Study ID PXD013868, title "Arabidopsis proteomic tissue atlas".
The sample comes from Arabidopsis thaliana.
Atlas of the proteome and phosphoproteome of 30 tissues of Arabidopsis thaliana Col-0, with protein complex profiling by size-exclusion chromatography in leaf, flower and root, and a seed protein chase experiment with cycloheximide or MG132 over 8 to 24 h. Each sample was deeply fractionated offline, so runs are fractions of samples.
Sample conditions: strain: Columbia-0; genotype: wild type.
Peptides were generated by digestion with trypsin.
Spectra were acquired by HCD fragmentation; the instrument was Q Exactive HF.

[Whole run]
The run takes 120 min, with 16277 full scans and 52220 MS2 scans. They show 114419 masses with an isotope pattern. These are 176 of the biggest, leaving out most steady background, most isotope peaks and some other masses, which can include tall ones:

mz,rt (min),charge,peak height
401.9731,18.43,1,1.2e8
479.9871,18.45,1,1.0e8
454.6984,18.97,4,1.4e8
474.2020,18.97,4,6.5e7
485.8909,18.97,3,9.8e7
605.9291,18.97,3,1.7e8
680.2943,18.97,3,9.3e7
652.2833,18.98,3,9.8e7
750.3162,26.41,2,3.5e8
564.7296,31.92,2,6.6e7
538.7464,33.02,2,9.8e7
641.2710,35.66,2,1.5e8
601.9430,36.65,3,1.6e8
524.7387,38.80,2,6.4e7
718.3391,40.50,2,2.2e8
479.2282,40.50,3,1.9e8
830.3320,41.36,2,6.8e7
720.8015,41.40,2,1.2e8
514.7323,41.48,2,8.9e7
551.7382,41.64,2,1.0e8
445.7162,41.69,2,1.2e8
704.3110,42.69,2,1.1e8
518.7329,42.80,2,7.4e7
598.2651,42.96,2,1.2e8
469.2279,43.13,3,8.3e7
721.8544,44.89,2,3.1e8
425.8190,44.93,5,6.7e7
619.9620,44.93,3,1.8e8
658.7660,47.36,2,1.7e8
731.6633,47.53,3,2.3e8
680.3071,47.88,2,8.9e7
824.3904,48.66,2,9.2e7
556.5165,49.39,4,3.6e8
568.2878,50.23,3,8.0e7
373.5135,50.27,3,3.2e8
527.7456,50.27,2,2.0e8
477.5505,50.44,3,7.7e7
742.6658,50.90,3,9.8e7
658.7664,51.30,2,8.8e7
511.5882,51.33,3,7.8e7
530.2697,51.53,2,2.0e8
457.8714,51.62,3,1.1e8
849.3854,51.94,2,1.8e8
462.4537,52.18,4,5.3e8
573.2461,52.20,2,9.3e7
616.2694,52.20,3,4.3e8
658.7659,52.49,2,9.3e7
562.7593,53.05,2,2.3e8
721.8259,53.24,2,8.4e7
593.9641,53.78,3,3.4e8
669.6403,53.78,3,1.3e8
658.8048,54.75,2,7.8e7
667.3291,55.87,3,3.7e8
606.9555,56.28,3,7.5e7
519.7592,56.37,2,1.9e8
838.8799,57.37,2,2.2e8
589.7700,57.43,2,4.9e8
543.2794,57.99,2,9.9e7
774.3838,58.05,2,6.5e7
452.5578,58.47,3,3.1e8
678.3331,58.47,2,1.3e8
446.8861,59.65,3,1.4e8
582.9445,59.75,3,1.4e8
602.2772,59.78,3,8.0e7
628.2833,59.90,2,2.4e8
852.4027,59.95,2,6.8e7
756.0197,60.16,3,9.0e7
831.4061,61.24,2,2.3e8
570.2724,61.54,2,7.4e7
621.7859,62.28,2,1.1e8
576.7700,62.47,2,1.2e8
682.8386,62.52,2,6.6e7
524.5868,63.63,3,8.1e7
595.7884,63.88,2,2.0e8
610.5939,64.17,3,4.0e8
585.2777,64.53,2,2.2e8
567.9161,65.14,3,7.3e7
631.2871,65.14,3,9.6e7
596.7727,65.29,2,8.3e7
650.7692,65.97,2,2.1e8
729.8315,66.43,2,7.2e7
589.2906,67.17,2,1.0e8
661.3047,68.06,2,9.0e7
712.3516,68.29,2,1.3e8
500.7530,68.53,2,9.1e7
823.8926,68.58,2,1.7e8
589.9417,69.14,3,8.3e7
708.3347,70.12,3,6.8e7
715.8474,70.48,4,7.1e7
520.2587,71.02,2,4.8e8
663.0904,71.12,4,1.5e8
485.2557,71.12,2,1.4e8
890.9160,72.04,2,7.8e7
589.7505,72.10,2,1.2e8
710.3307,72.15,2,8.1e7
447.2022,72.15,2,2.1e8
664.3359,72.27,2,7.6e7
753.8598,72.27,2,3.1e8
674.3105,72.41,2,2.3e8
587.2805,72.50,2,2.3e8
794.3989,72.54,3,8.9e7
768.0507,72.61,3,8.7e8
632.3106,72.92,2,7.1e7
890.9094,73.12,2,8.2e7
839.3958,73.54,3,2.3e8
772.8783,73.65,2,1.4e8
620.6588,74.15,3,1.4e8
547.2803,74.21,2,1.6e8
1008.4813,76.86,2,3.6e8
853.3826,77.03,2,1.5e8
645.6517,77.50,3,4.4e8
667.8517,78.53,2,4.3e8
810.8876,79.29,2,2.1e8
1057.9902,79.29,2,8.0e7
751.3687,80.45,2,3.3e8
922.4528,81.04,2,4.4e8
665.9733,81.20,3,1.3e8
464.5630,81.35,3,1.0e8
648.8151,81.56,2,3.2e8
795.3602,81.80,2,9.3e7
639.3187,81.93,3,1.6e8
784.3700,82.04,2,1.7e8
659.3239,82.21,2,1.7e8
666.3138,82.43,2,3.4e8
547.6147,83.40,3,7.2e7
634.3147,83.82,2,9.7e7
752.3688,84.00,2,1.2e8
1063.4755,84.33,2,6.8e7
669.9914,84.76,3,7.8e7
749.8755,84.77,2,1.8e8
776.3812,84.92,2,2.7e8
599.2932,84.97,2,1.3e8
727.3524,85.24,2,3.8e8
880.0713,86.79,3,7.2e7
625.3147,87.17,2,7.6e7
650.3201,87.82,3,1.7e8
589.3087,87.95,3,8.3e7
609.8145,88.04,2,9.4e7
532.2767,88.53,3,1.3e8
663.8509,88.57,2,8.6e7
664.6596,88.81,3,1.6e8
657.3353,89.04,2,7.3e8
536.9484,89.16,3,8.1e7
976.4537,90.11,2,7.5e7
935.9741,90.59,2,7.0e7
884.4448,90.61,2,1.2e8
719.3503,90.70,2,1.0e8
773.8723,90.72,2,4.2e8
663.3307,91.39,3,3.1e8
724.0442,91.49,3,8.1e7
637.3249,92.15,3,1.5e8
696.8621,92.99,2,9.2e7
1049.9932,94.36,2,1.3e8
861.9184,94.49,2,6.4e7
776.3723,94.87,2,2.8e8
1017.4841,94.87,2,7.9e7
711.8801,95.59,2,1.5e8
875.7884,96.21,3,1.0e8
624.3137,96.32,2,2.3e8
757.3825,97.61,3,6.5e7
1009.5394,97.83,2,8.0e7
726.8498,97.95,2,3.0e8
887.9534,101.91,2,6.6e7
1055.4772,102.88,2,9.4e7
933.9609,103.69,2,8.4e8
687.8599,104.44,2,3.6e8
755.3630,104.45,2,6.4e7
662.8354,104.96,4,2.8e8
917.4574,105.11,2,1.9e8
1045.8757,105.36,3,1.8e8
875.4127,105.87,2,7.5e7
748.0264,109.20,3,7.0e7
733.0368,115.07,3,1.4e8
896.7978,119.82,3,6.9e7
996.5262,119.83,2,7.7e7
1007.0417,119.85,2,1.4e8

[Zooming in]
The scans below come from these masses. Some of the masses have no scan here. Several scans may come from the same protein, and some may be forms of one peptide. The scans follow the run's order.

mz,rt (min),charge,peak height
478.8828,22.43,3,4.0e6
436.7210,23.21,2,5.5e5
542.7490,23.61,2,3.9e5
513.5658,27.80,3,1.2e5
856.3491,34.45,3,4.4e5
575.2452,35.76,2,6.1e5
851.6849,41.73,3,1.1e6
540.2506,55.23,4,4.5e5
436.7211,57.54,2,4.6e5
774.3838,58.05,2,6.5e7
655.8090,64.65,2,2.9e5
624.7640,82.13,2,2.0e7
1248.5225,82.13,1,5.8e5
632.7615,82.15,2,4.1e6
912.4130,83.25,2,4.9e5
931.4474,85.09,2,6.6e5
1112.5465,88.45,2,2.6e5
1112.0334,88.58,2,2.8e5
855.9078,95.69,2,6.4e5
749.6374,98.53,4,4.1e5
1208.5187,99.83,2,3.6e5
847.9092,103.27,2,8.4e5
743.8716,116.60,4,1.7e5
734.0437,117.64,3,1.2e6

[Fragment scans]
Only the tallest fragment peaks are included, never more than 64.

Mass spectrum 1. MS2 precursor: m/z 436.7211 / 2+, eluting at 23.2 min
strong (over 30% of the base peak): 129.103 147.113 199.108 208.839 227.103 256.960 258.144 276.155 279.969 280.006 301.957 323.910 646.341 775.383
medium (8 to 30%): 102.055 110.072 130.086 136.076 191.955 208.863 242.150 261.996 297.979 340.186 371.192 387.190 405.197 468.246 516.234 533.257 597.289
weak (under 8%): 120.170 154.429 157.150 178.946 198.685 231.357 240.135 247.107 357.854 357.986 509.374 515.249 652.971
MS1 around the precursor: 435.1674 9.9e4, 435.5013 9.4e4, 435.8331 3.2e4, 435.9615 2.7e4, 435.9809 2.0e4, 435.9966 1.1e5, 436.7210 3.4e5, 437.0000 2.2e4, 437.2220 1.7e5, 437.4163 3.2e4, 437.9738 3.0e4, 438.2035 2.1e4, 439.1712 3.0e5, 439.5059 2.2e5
Best match: PEIQEEK (0.99)
Source protein: Probable protein phosphatase 2C 69 (At5g10740, Q8LAY8) (or a close relative)
Interpreted peaks: 147.113: y1 | 276.155: y2 | 405.197: y3 | 533.257: y4 | 646.341: y5 | 775.383: y6 | 227.103: b2 | 340.186: b3 | 468.246: b4 | 597.289: b5 | 129.103: y1-H2O | 130.086: y1-NH3 | 258.144: y2-H2O | 387.190: y3-H2O | 515.249: y4-H2O | 516.234: y4-NH3 | 199.108: a2 | 242.150: IQ internal | 371.192: EIQ internal | 102.055: imm. E

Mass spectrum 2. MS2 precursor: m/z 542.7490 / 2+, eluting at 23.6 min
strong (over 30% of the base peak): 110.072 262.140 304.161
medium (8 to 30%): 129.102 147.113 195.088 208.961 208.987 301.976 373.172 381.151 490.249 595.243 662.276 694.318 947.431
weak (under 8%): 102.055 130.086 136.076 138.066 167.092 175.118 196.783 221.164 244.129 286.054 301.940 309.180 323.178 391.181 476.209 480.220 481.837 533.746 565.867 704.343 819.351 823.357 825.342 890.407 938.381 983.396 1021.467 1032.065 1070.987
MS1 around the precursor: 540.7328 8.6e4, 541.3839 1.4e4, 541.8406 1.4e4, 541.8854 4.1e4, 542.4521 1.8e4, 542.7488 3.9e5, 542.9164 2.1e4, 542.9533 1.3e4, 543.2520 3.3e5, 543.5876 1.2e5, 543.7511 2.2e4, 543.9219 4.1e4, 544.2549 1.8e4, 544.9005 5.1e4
Best match: HGADVDVEDK (0.99)
Source protein: Putative ankyrin (At2g03430, Q9ZQ79)
Interpreted peaks: 147.113: y1 | 262.140: y2 | 391.181: y3 | 490.249: y4 | 704.343: y6 | 890.407: y8 | 947.431: y9 | 195.088: b2 | 381.151: b4 | 480.220: b5 | 595.243: b6 | 694.318: b7 | 823.357: b8 | 938.381: b9 | 129.102: y1-H2O | 130.086: y1-NH3 | 244.129: y2-H2O | 373.172: y3-H2O | 167.092: a2 | 533.746: p-H2O(2+) | 102.055: imm. E | 110.072: imm. H

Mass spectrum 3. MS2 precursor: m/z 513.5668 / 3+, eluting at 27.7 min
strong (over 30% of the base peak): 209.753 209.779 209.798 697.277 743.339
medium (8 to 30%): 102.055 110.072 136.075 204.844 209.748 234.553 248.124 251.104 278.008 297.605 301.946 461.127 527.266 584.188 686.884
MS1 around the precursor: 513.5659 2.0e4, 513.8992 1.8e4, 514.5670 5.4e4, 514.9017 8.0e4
Best match: HDDSELVSESHQR (0.90)
Source protein: Subtilisin-like protease SBT3.12 (SBT3.12, F4JJH5)
Interpreted peaks: 527.266: y4 | 743.339: y6 | 584.188: b5 | 697.277: b6 | 102.055: imm. E | 110.072: imm. H

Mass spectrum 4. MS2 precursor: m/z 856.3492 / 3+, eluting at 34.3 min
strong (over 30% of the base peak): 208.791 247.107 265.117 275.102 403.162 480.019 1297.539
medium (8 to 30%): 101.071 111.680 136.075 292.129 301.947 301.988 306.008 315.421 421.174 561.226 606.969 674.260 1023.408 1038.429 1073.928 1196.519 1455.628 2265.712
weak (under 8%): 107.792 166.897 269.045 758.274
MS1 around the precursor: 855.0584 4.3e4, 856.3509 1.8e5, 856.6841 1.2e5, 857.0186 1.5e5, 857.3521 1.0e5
Best match: EYQTGM(+15.99)EEQSATGTSYC(+57.02)QHESK (0.90)
Source protein: COP1-interacting protein 7 (C24_LOCUS12611, A0A5S9XDF1)
Interpreted peaks: 1038.429: y8 | 1196.519: y10 | 1297.539: y11 | 1455.628: y13 | 1023.408: y18(2+) | 1073.928: y19(2+) | 421.174: b3 | 275.102: b2-H2O | 403.162: b3-H2O | 561.226: b5-H2O | 265.117: a2 | 292.129: YQ internal | 101.071: imm. Q | 136.075: imm. Y

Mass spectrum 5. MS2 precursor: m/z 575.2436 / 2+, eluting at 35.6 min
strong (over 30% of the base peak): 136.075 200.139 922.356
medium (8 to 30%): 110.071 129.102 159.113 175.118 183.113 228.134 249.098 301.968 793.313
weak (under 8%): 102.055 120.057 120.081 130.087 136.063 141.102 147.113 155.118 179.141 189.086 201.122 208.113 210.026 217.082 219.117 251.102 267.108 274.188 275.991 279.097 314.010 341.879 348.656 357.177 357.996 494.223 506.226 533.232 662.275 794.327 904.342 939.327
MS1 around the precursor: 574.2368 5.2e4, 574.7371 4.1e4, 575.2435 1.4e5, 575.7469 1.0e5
Best match: NIEMEENDR (0.99)
Source protein: Sporulation-specific protein (At1g22060, F4HZS8)
Interpreted peaks: 175.118: y1 | 533.232: y4 | 662.275: y5 | 793.313: y6 | 922.356: y7 | 228.134: b2 | 357.177: b3 | 904.342: y7-H2O | 200.139: a2 | 102.055: imm. E

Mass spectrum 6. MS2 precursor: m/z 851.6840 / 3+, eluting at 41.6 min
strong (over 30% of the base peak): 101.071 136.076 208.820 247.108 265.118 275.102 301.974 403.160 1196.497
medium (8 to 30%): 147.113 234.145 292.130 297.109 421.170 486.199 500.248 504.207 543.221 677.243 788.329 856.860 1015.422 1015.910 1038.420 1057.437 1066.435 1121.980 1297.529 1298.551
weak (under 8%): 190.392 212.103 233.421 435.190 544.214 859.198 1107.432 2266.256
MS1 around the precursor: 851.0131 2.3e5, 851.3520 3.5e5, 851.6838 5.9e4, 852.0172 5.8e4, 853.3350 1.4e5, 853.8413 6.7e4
Best match: EYQTGMEEQSATGTSYC(+57.02)QHESK selected as M+2 (0.80); EYQTGMEEQ(+0.98)SATGTSYC(+57.02)QHESK selected as M+1 (0.05)
Either deamidation, or the instrument picked a heavier isotope.
Source protein: COP1-interacting protein 7 (C24_LOCUS12611, A0A5S9XDF1)
Interpreted peaks under the best match: 147.113: y1 | 234.145: y2 | 500.248: y4 | 788.329: y6 | 1038.420: y8 | 1196.497: y10 | 1297.529: y11 | 856.860: y15(2+) | 1015.422: y18(2+) | 421.170: b3 | 1057.437: y19-NH3(2+) | 275.102: b2-H2O | 403.160: b3-H2O | 504.207: b4-H2O | 265.118: a2 | 292.130: YQ internal | 101.071: imm. Q | 136.076: imm. Y

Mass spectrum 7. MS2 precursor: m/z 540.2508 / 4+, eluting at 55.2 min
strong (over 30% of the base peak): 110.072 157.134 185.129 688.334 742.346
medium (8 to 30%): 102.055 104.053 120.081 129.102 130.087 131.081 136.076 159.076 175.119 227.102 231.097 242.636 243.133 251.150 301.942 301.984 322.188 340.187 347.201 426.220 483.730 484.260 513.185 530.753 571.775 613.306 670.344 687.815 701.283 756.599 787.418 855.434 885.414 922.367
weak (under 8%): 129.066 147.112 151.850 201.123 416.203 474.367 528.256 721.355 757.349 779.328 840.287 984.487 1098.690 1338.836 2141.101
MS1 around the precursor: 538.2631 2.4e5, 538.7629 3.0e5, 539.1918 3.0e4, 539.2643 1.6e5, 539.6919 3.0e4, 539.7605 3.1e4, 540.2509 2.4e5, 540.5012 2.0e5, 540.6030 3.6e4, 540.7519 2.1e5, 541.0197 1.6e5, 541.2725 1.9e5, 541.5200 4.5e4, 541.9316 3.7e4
Best match: ALADRNDEMSAELEEHATR (0.99)
Source protein: Sporulation-specific protein (At1g22060, F4HZS8)
Interpreted peaks: 175.119: y1 | 347.201: y3 | 484.260: y4 | 242.636: y4(2+) | 613.306: y5 | 742.346: y6 | 855.434: y7 | 984.487: y8 | 528.256: y9(2+) | 571.775: y10(2+) | 185.129: b2 | 885.414: b8 | 483.730: y8-H2O(2+) | 157.134: a2 | 131.081: SA-CO internal | 159.076: SA internal | 243.133: EL internal | 102.055: imm. E | 104.053: imm. M | 110.072: imm. H

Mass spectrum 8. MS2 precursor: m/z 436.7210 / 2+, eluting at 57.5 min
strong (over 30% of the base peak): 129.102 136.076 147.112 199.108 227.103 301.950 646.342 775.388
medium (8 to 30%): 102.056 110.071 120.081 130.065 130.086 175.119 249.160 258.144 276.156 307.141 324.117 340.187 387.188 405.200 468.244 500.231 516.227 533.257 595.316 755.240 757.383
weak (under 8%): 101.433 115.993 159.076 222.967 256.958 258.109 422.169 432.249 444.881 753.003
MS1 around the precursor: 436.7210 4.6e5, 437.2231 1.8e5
Same precursor as scan 1, but 34 min later. Recurring here: that scan's b3, b4, y1, y2, y3, y4, y5 and y6.
Best match: PEIQEEK (0.99)
Source protein: Probable protein phosphatase 2C 69 (At5g10740, Q8LAY8) (or a close relative)
Interpreted peaks: 147.112: y1 | 276.156: y2 | 405.200: y3 | 533.257: y4 | 646.342: y5 | 775.388: y6 | 227.103: b2 | 340.187: b3 | 468.244: b4 | 129.102: y1-H2O | 130.086: y1-NH3 | 258.144: y2-H2O | 387.188: y3-H2O | 516.227: y4-NH3 | 199.108: a2 | 258.109: QE internal | 102.056: imm. E

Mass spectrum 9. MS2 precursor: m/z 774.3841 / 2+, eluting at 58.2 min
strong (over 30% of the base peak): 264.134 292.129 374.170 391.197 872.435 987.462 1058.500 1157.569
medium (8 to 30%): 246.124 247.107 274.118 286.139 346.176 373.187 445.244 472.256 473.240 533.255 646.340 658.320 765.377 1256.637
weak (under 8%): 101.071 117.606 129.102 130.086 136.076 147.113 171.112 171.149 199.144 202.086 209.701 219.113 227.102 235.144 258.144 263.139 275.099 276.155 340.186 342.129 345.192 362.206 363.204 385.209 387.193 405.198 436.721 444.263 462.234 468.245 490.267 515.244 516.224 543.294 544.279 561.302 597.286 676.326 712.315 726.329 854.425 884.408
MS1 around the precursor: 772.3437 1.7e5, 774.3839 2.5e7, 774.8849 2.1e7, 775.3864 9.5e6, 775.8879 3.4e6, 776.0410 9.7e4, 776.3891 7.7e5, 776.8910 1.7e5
Compared with scan 1, this peptide measures about 675.33 Da heavier. Recurring here: scan 1's y1, y2, y3, y4 and y5.
Best match: QYVVADPEIQEEK (0.99)
Source protein: Probable protein phosphatase 2C 69 (At5g10740, Q8LAY8) (or a close relative)
Interpreted peaks: 147.113: y1 | 276.155: y2 | 405.198: y3 | 533.255: y4 | 646.340: y5 | 872.435: y7 | 436.721: y7(2+) | 987.462: y8 | 1058.500: y9 | 1157.569: y10 | 1256.637: y11 | 292.129: b2 | 391.197: b3 | 490.267: b4 | 561.302: b5 | 676.326: b6 | 129.102: y1-H2O | 130.086: y1-NH3 | 258.144: y2-H2O | 515.244: y4-H2O | 516.224: y4-NH3 | 854.425: y7-H2O | 274.118: b2-H2O | 373.187: b3-H2O | 374.170: b3-NH3 | 472.256: b4-H2O | 473.240: b4-NH3 | 543.294: b5-H2O | 544.279: b5-NH3 | 658.320: b6-H2O | 884.408: b8-H2O | 101.071: a1 | 264.134: a2 | 363.204: a3 | 765.377: p-H2O(2+) | 171.112: VA internal | 171.149: VV-CO internal | 199.144: VV internal | 227.102: PE internal | 235.144: YV-CO internal | 263.139: YV internal | 286.139: VAD internal | 340.186: PEI internal | 342.129: DPE internal | 362.206: YVV internal | 385.209: VVAD internal | 468.245: PEIQ internal | 597.286: PEIQE internal | 726.329: PEIQEE internal | 136.076: imm. Y

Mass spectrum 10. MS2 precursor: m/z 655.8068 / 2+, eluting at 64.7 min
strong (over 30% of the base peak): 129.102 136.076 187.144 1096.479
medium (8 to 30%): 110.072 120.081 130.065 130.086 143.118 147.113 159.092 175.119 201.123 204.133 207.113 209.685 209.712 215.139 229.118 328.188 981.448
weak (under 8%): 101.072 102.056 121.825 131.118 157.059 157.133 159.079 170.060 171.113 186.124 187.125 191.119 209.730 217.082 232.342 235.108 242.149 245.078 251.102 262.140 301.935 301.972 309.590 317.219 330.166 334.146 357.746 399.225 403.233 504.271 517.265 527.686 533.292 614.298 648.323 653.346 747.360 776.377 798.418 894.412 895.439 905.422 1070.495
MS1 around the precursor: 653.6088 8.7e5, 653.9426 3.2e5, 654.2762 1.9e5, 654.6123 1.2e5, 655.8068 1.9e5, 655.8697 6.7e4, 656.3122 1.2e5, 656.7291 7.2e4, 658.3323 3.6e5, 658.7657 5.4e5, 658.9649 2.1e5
Best match: TLDSFNEELDK (0.99)
Source protein: Sporulation-specific protein (At1g22060, F4HZS8)
Interpreted peaks: 147.113: y1 | 262.140: y2 | 504.271: y4 | 747.360: y6 | 894.412: y7 | 981.448: y8 | 1096.479: y9 | 215.139: b2 | 330.166: b3 | 129.102: y1-H2O | 130.086: y1-NH3 | 187.144: a2 | 201.123: LD-CO internal | 207.113: SF-CO internal | 229.118: LD internal | 235.108: SF internal | 102.056: imm. E | 120.081: imm. F

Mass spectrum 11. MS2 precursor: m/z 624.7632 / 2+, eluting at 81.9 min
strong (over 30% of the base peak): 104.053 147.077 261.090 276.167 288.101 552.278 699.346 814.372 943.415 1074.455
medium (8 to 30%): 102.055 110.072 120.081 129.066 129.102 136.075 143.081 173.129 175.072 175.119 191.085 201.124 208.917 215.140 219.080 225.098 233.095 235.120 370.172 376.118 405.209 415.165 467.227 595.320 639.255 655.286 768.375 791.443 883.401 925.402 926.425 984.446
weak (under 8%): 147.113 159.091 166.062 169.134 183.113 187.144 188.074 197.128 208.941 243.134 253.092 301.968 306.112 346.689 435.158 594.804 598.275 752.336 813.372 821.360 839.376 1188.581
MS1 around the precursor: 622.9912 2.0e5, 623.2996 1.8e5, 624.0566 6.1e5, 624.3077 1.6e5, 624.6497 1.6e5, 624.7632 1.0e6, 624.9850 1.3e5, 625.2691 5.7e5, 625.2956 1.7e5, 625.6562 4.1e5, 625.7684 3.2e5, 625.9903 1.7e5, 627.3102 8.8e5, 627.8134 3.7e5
Best match: SSMEDFFETR (0.99)
Source protein: Probable protein phosphatase 2C 69 (At5g10740, Q8LAY8) (or a close relative)
Interpreted peaks: 175.119: y1 | 276.167: y2 | 405.209: y3 | 552.278: y4 | 699.346: y5 | 814.372: y6 | 943.415: y7 | 1074.455: y8 | 175.072: b2 | 306.112: b3 | 435.158: b4 | 925.402: y7-H2O | 288.101: b3-H2O | 147.077: a2 | 191.085: SM-CO internal | 219.080: SM internal | 233.095: ME-CO internal | 261.090: ME internal | 376.118: MED internal | 102.055: imm. E | 104.053: imm. M | 120.081: imm. F

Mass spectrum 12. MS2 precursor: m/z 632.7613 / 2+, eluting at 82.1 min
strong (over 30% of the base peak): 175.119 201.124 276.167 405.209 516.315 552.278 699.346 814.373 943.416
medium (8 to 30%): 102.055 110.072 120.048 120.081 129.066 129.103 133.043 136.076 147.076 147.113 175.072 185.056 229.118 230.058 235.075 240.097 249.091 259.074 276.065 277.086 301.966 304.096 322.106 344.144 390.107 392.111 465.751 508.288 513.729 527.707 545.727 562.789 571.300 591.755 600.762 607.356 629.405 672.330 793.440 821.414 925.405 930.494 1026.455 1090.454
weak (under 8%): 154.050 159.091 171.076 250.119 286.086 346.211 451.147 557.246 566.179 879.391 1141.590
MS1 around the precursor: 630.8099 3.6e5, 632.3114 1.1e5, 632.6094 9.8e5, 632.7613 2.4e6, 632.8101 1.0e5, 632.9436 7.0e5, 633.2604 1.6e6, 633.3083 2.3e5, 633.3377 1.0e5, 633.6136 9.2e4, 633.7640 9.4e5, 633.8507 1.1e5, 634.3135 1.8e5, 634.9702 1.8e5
Against scan 11, the neutral mass is about 16.00 Da heavier. The peaks in common include scan 11's b2, y1, y2, y3, y4, y5, y6 and y7. Moved by the same mass: that scan's b3 to 322.106, b4 to 451.147, y8 to 1090.454.
Best match: SSM(+15.99)EDFFETR (0.99)
Source protein: Probable protein phosphatase 2C 69 (At5g10740, Q8LAY8) (or a close relative)
Interpreted peaks: 175.119: y1 | 276.167: y2 | 405.209: y3 | 552.278: y4 | 699.346: y5 | 814.373: y6 | 943.416: y7 | 1090.454: y8 | 545.727: y8(2+) | 175.072: b2 | 322.106: b3 | 451.147: b4 | 566.179: b5 | 925.405: y7-H2O | 1026.455: y8-CH4SO | 513.729: y8-CH4SO(2+) | 304.096: b3-H2O | 147.076: a2 | 600.762: p-CH4SO(2+) | 235.075: SM(+15.99) internal | 249.091: M(+15.99)E-CO internal | 259.074: M(+15.99)E-H2O internal | 277.086: M(+15.99)E internal | 392.111: M(+15.99)ED internal | 102.055: imm. E | 120.081: imm. F

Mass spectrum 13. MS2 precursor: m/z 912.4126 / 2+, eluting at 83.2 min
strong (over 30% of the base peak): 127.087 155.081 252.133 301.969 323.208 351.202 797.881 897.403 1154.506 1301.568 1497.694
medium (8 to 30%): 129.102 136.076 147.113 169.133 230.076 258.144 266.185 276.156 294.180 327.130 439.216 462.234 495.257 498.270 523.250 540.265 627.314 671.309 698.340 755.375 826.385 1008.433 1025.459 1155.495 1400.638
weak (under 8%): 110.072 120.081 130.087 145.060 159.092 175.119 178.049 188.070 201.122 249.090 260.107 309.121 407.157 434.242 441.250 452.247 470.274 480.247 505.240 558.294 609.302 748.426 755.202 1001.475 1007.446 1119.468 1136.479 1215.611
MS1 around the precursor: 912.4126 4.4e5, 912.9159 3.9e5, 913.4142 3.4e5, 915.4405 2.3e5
Best match: (+43.01)-EGPPVFEQPEMTYEK (0.85)
Source protein: Ribulose bisphosphate carboxylase/oxygenase activase, chloroplastic (RCA, P10896)
Interpreted peaks: 147.113: y1 | 276.156: y2 | 439.216: y3 | 540.265: y4 | 671.309: y5 | 897.403: y7 | 1025.459: y8 | 1154.506: y9 | 1301.568: y10 | 1400.638: y11 | 1497.694: y12 | 797.881: y13(2+) | 826.385: y14(2+) | 230.076: b2 | 327.130: b3 | 523.250: b5 | 129.102: y1-H2O | 130.087: y1-NH3 | 258.144: y2-H2O | 1008.433: y8-NH3 | 309.121: b3-H2O | 505.240: b5-H2O | 1007.446: b9-NH3 | 1136.479: b10-NH3 | 145.060: a1 | 495.257: a5 | 127.087: GP-CO internal | 155.081: GP internal | 252.133: GPP internal | 294.180: PPV internal | 351.202: GPPV internal | 441.250: PPVF internal | 120.081: imm. F | 136.076: imm. Y

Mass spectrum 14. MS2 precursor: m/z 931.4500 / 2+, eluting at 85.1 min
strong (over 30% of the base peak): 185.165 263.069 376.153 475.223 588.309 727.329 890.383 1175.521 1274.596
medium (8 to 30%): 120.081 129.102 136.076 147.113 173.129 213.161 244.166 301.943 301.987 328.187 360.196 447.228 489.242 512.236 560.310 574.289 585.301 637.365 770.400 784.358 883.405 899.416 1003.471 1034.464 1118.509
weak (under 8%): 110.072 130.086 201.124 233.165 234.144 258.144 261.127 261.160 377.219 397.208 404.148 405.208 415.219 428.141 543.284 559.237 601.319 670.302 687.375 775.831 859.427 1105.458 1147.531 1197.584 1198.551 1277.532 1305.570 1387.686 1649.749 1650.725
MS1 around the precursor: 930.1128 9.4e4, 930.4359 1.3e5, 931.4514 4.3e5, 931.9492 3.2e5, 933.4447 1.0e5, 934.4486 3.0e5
Best match: VIDM(+15.99)LVGDIYGGTDYSK (0.99)
Source protein: Pantothenate kinase 1 (PANK1, O80765)
Interpreted peaks: 147.113: y1 | 234.144: y2 | 397.208: y3 | 512.236: y4 | 670.302: y6 | 727.329: y7 | 890.383: y8 | 1003.471: y9 | 1118.509: y10 | 1175.521: y11 | 1274.596: y12 | 1387.686: y13 | 1649.749: y15 | 213.161: b2 | 328.187: b3 | 475.223: b4 | 588.309: b5 | 687.375: b6 | 859.427: b8 | 129.102: y1-H2O | 130.086: y1-NH3 | 185.165: a2 | 447.228: a4 | 560.310: a5 | 261.127: M(+15.99)L internal | 263.069: DM(+15.99) internal | 360.196: M(+15.99)LV internal | 376.153: IDM(+15.99) internal | 489.242: IDM(+15.99)L internal | 136.076: imm. Y

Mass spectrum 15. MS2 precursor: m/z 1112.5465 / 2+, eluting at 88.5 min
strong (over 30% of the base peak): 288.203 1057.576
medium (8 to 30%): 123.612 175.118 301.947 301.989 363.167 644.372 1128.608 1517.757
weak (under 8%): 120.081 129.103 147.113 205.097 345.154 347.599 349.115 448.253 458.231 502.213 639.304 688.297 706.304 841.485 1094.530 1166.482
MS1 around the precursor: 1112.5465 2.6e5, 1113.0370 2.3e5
Best match: GFTGIDDPYEAPVNC(+57.02)EVVLK selected as M+1 (0.90)
Source protein: Adenylyl-sulfate kinase 2, chloroplastic (APK2, O49196)
Interpreted peaks: 147.113: y1 | 1057.576: y9 | 1128.608: y10 | 1517.757: y13 | 205.097: b2 | 363.167: b4 | 706.304: b7 | 129.103: y1-H2O | 345.154: b4-H2O | 688.297: b7-H2O | 120.081: imm. F

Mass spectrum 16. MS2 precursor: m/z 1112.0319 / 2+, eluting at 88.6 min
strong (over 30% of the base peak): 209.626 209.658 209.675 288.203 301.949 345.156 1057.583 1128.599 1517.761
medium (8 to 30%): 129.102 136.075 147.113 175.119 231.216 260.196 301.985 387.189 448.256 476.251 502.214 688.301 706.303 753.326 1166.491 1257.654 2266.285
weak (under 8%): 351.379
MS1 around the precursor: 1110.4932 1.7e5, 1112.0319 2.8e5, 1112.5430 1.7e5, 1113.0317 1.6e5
Best match: GFTGIDDPYEAPVNC(+57.02)EVVLK (0.90)
Source protein: Adenylyl-sulfate kinase 2, chloroplastic (APK2, O49196)
Interpreted peaks: 147.113: y1 | 260.196: y2 | 1057.583: y9 | 1128.599: y10 | 1257.654: y11 | 1517.761: y13 | 476.251: b5 | 706.303: b7 | 1166.491: b11 | 129.102: y1-H2O | 345.156: b4-H2O | 688.301: b7-H2O | 448.256: a5 | 387.189: TGID internal | 136.075: imm. Y

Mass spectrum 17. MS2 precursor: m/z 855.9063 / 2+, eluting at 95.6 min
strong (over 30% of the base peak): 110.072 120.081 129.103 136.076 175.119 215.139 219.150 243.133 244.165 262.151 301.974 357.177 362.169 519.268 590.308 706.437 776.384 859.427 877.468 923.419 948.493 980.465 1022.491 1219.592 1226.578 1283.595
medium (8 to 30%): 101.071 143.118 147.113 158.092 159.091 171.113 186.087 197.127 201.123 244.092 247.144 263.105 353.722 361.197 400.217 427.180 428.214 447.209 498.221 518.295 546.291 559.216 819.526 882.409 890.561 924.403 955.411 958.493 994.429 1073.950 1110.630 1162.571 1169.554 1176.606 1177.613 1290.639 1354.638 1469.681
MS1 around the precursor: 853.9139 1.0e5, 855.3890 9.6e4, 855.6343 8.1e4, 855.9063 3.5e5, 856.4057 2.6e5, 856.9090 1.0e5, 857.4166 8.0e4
Best match: IENAGGFVM(+15.99)WAGTWR (0.99)
Source protein: Probable protein phosphatase 2C 69 (At5g10740, Q8LAY8) (or a close relative)
Interpreted peaks: 175.119: y1 | 361.197: y2 | 519.268: y4 | 590.308: y5 | 776.384: y6 | 923.419: y7 | 1022.491: y8 | 1169.554: y9 | 1226.578: y10 | 1283.595: y11 | 1354.638: y12 | 243.133: b2 | 357.177: b3 | 428.214: b4 | 158.092: y1-NH3 | 859.427: y7-CH4SO | 958.493: y8-CH4SO | 1290.639: y12-CH4SO | 215.139: a2 | 400.217: a4 | 186.087: NA internal | 219.150: FV-CO internal | 244.092: EN internal | 247.144: FV internal | 120.081: imm. F | 159.091: imm. W

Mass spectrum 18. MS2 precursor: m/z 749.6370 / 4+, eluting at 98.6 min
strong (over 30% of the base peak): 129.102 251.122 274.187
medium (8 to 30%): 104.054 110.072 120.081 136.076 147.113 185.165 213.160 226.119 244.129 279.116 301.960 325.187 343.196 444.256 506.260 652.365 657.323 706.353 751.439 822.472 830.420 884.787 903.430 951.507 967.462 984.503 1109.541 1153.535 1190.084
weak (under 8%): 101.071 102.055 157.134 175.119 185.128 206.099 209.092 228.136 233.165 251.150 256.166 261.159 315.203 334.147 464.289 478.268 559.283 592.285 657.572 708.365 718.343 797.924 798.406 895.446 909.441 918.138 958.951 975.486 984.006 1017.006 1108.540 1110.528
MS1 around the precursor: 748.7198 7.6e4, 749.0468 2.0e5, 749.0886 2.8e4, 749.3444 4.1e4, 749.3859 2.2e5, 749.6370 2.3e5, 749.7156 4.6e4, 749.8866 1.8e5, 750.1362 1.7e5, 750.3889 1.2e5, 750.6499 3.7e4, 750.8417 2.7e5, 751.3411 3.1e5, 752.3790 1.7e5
Best match: unassigned

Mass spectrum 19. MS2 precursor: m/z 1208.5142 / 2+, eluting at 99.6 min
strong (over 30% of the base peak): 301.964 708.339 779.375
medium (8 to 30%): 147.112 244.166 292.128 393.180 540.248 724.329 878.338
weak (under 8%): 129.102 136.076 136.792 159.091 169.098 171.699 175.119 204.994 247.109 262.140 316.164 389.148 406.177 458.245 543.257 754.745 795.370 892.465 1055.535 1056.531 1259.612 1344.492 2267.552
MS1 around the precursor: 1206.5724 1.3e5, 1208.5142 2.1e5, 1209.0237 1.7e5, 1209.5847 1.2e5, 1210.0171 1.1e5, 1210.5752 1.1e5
Best match: QYNLDNM(+15.99)M(+15.99)DGFYIAPAFMDK (0.99)
Source protein: Ribulose bisphosphate carboxylase/oxygenase activase, chloroplastic (RCA, P10896)
Interpreted peaks: 147.112: y1 | 262.140: y2 | 393.180: y3 | 540.248: y4 | 708.339: y6 | 779.375: y7 | 892.465: y8 | 1055.535: y9 | 1259.612: y11 | 292.128: b2 | 406.177: b3 | 129.102: y1-H2O | 389.148: b3-NH3 | 878.338: b7-NH3 | 1344.492: b11-NH3 | 169.098: AP internal | 316.164: PAF internal | 136.076: imm. Y | 1056.531: y9 isotope

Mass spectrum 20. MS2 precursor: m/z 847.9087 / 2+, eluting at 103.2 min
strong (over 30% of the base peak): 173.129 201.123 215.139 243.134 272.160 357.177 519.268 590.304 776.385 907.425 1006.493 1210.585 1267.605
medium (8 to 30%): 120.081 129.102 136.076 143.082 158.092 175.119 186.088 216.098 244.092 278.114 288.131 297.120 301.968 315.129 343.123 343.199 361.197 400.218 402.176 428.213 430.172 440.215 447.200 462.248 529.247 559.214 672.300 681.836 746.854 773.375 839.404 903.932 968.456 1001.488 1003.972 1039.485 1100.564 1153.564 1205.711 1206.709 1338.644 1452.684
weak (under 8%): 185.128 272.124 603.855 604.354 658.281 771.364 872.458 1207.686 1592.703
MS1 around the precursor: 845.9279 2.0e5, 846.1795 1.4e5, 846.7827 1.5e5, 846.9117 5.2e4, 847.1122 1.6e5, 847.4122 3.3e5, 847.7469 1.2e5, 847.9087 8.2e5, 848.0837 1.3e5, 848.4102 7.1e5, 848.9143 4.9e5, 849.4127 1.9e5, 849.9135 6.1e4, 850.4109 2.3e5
Relative to scan 17, this peptide measures about 16.00 Da lighter. Recurring here: scan 17's b2, b3, b4, y1, y2, y4, y5 and y6. Moved by the same mass: scan 17's y7 to 907.425, y8 to 1006.493, y9 to 1153.564, y10 to 1210.585, y11 to 1267.605.
Best match: IENAGGFVMWAGTWR (0.99)
Source protein: Probable protein phosphatase 2C 69 (At5g10740, Q8LAY8) (or a close relative)
Interpreted peaks: 175.119: y1 | 361.197: y2 | 462.248: y3 | 519.268: y4 | 590.304: y5 | 776.385: y6 | 907.425: y7 | 1006.493: y8 | 1153.564: y9 | 1210.585: y10 | 1267.605: y11 | 1338.644: y12 | 1452.684: y13 | 243.134: b2 | 357.177: b3 | 428.213: b4 | 158.092: y1-NH3 | 672.300: b7-NH3 | 771.364: b8-NH3 | 215.139: a2 | 400.218: a4 | 839.404: p-NH3(2+) | 186.088: NA internal | 216.098: EN-CO internal | 244.092: EN internal | 297.120: ENA-H2O internal | 315.129: ENA internal | 120.081: imm. F

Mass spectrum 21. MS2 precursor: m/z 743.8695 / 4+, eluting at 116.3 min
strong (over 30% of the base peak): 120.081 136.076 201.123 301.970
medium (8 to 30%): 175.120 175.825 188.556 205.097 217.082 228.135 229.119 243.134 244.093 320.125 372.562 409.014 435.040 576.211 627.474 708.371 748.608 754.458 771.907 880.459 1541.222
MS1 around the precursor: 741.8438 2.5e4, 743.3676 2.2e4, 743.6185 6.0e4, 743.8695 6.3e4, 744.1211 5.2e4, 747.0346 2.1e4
Best match: not identified

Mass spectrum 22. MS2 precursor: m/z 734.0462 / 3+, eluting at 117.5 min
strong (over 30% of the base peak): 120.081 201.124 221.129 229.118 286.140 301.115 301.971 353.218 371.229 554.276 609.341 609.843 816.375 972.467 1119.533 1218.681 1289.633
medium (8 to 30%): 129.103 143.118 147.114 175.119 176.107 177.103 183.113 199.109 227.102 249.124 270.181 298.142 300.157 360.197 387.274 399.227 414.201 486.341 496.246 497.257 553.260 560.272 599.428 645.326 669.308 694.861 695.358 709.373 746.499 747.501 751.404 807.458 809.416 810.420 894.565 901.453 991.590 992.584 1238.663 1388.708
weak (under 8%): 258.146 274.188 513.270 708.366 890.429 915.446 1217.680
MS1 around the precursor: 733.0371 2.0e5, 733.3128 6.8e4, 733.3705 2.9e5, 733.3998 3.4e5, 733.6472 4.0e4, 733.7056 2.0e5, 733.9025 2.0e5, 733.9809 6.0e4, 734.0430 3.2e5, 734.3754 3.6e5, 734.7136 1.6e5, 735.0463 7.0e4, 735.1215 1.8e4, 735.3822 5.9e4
Best match: IDGINGEIVGLFGVFDGHGGAR (0.99)
Source protein: Probable protein phosphatase 2C 69 (At5g10740, Q8LAY8)
Interpreted peaks: 175.119: y1 | 360.197: y4 | 497.257: y5 | 554.276: y6 | 669.308: y7 | 816.375: y8 | 915.446: y9 | 972.467: y10 | 1119.533: y11 | 560.272: y11(2+) | 1289.633: y13 | 645.326: y13(2+) | 1388.708: y14 | 694.861: y14(2+) | 751.404: y15(2+) | 901.453: y18(2+) | 229.118: b2 | 286.140: b3 | 399.227: b4 | 513.270: b5 | 496.246: b5-NH3 | 553.260: b6-NH3 | 201.124: a2 | 258.146: a3 | 371.229: a4 | 270.181: IVG internal | 300.157: GEI internal | 301.115: NGE internal | 414.201: INGE internal | 120.081: imm. F | 695.358: y14(2+) isotope

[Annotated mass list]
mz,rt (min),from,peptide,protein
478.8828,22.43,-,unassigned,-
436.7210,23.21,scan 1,PEIQEEK,At5g10740 (or a close relative)
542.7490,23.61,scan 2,HGADVDVEDK,Putative ankyrin (Q9ZQ79)
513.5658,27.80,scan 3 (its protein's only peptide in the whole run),HDDSELVSESHQR,SBT3.12 (rests on one peptide)
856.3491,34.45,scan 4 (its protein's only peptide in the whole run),EYQTGM(+15.99)EEQSATGTSYC(+57.02)QHESK,COP1-interacting protein 7 (A0A5S9XDF1) (rests on one peptide)
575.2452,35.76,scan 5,NIEMEENDR,Sporulation-specific protein (F4HZS8)
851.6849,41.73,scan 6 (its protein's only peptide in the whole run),EYQTGMEEQSATGTSYC(+57.02)QHESK selected as M+2 (uncertain),COP1-interacting protein 7 (A0A5S9XDF1) (rests on one peptide)
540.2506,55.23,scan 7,ALADRNDEMSAELEEHATR,Sporulation-specific protein (F4HZS8)
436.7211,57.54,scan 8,PEIQEEK,At5g10740 (or a close relative)
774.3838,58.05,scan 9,QYVVADPEIQEEK,At5g10740 (or a close relative)
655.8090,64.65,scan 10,TLDSFNEELDK,Sporulation-specific protein (F4HZS8)
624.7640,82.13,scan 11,SSMEDFFETR,At5g10740 (or a close relative)
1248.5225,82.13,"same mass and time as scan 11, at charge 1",SSMEDFFETR,At5g10740 (or a close relative)
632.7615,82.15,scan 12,SSM(+15.99)EDFFETR,At5g10740 (or a close relative)
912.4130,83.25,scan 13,(+43.01)-EGPPVFEQPEMTYEK,RCA
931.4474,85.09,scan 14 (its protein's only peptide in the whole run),VIDM(+15.99)LVGDIYGGTDYSK,PANK1 (rests on one peptide)
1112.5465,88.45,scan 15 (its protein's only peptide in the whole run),GFTGIDDPYEAPVNC(+57.02)EVVLK selected as M+1,APK2 (rests on one peptide)
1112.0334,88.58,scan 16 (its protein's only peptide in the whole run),GFTGIDDPYEAPVNC(+57.02)EVVLK,APK2 (rests on one peptide)
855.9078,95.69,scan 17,IENAGGFVM(+15.99)WAGTWR,At5g10740 (or a close relative)
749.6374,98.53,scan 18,unassigned,-
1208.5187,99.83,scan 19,QYNLDNM(+15.99)M(+15.99)DGFYIAPAFMDK,RCA
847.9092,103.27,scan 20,IENAGGFVMWAGTWR,At5g10740 (or a close relative)
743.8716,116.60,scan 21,unassigned,-
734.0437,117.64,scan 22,IDGINGEIVGLFGVFDGHGGAR,At5g10740

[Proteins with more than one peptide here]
- Scans 1, 8, 9, 11, 12, 17, 20 and 22: 5 peptides of Probable protein phosphatase 2C 69 (At5g10740, Q8LAY8). These scans cover residues 44-75, 174-188 and 206-218 of its 354 residues. 4 of the peptides could also come from a close relative.
- Scans 5, 7 and 10: 3 peptides of Sporulation-specific protein (At1g22060, F4HZS8). These scans cover residues 601-611, 1436-1454 and 1720-1728 of its 1999 residues.
- Scans 13 and 19: 2 peptides of Ribulose bisphosphate carboxylase/oxygenase activase, chloroplastic (RCA, P10896). These scans cover residues 121-140 and 378-392 of its 474 residues.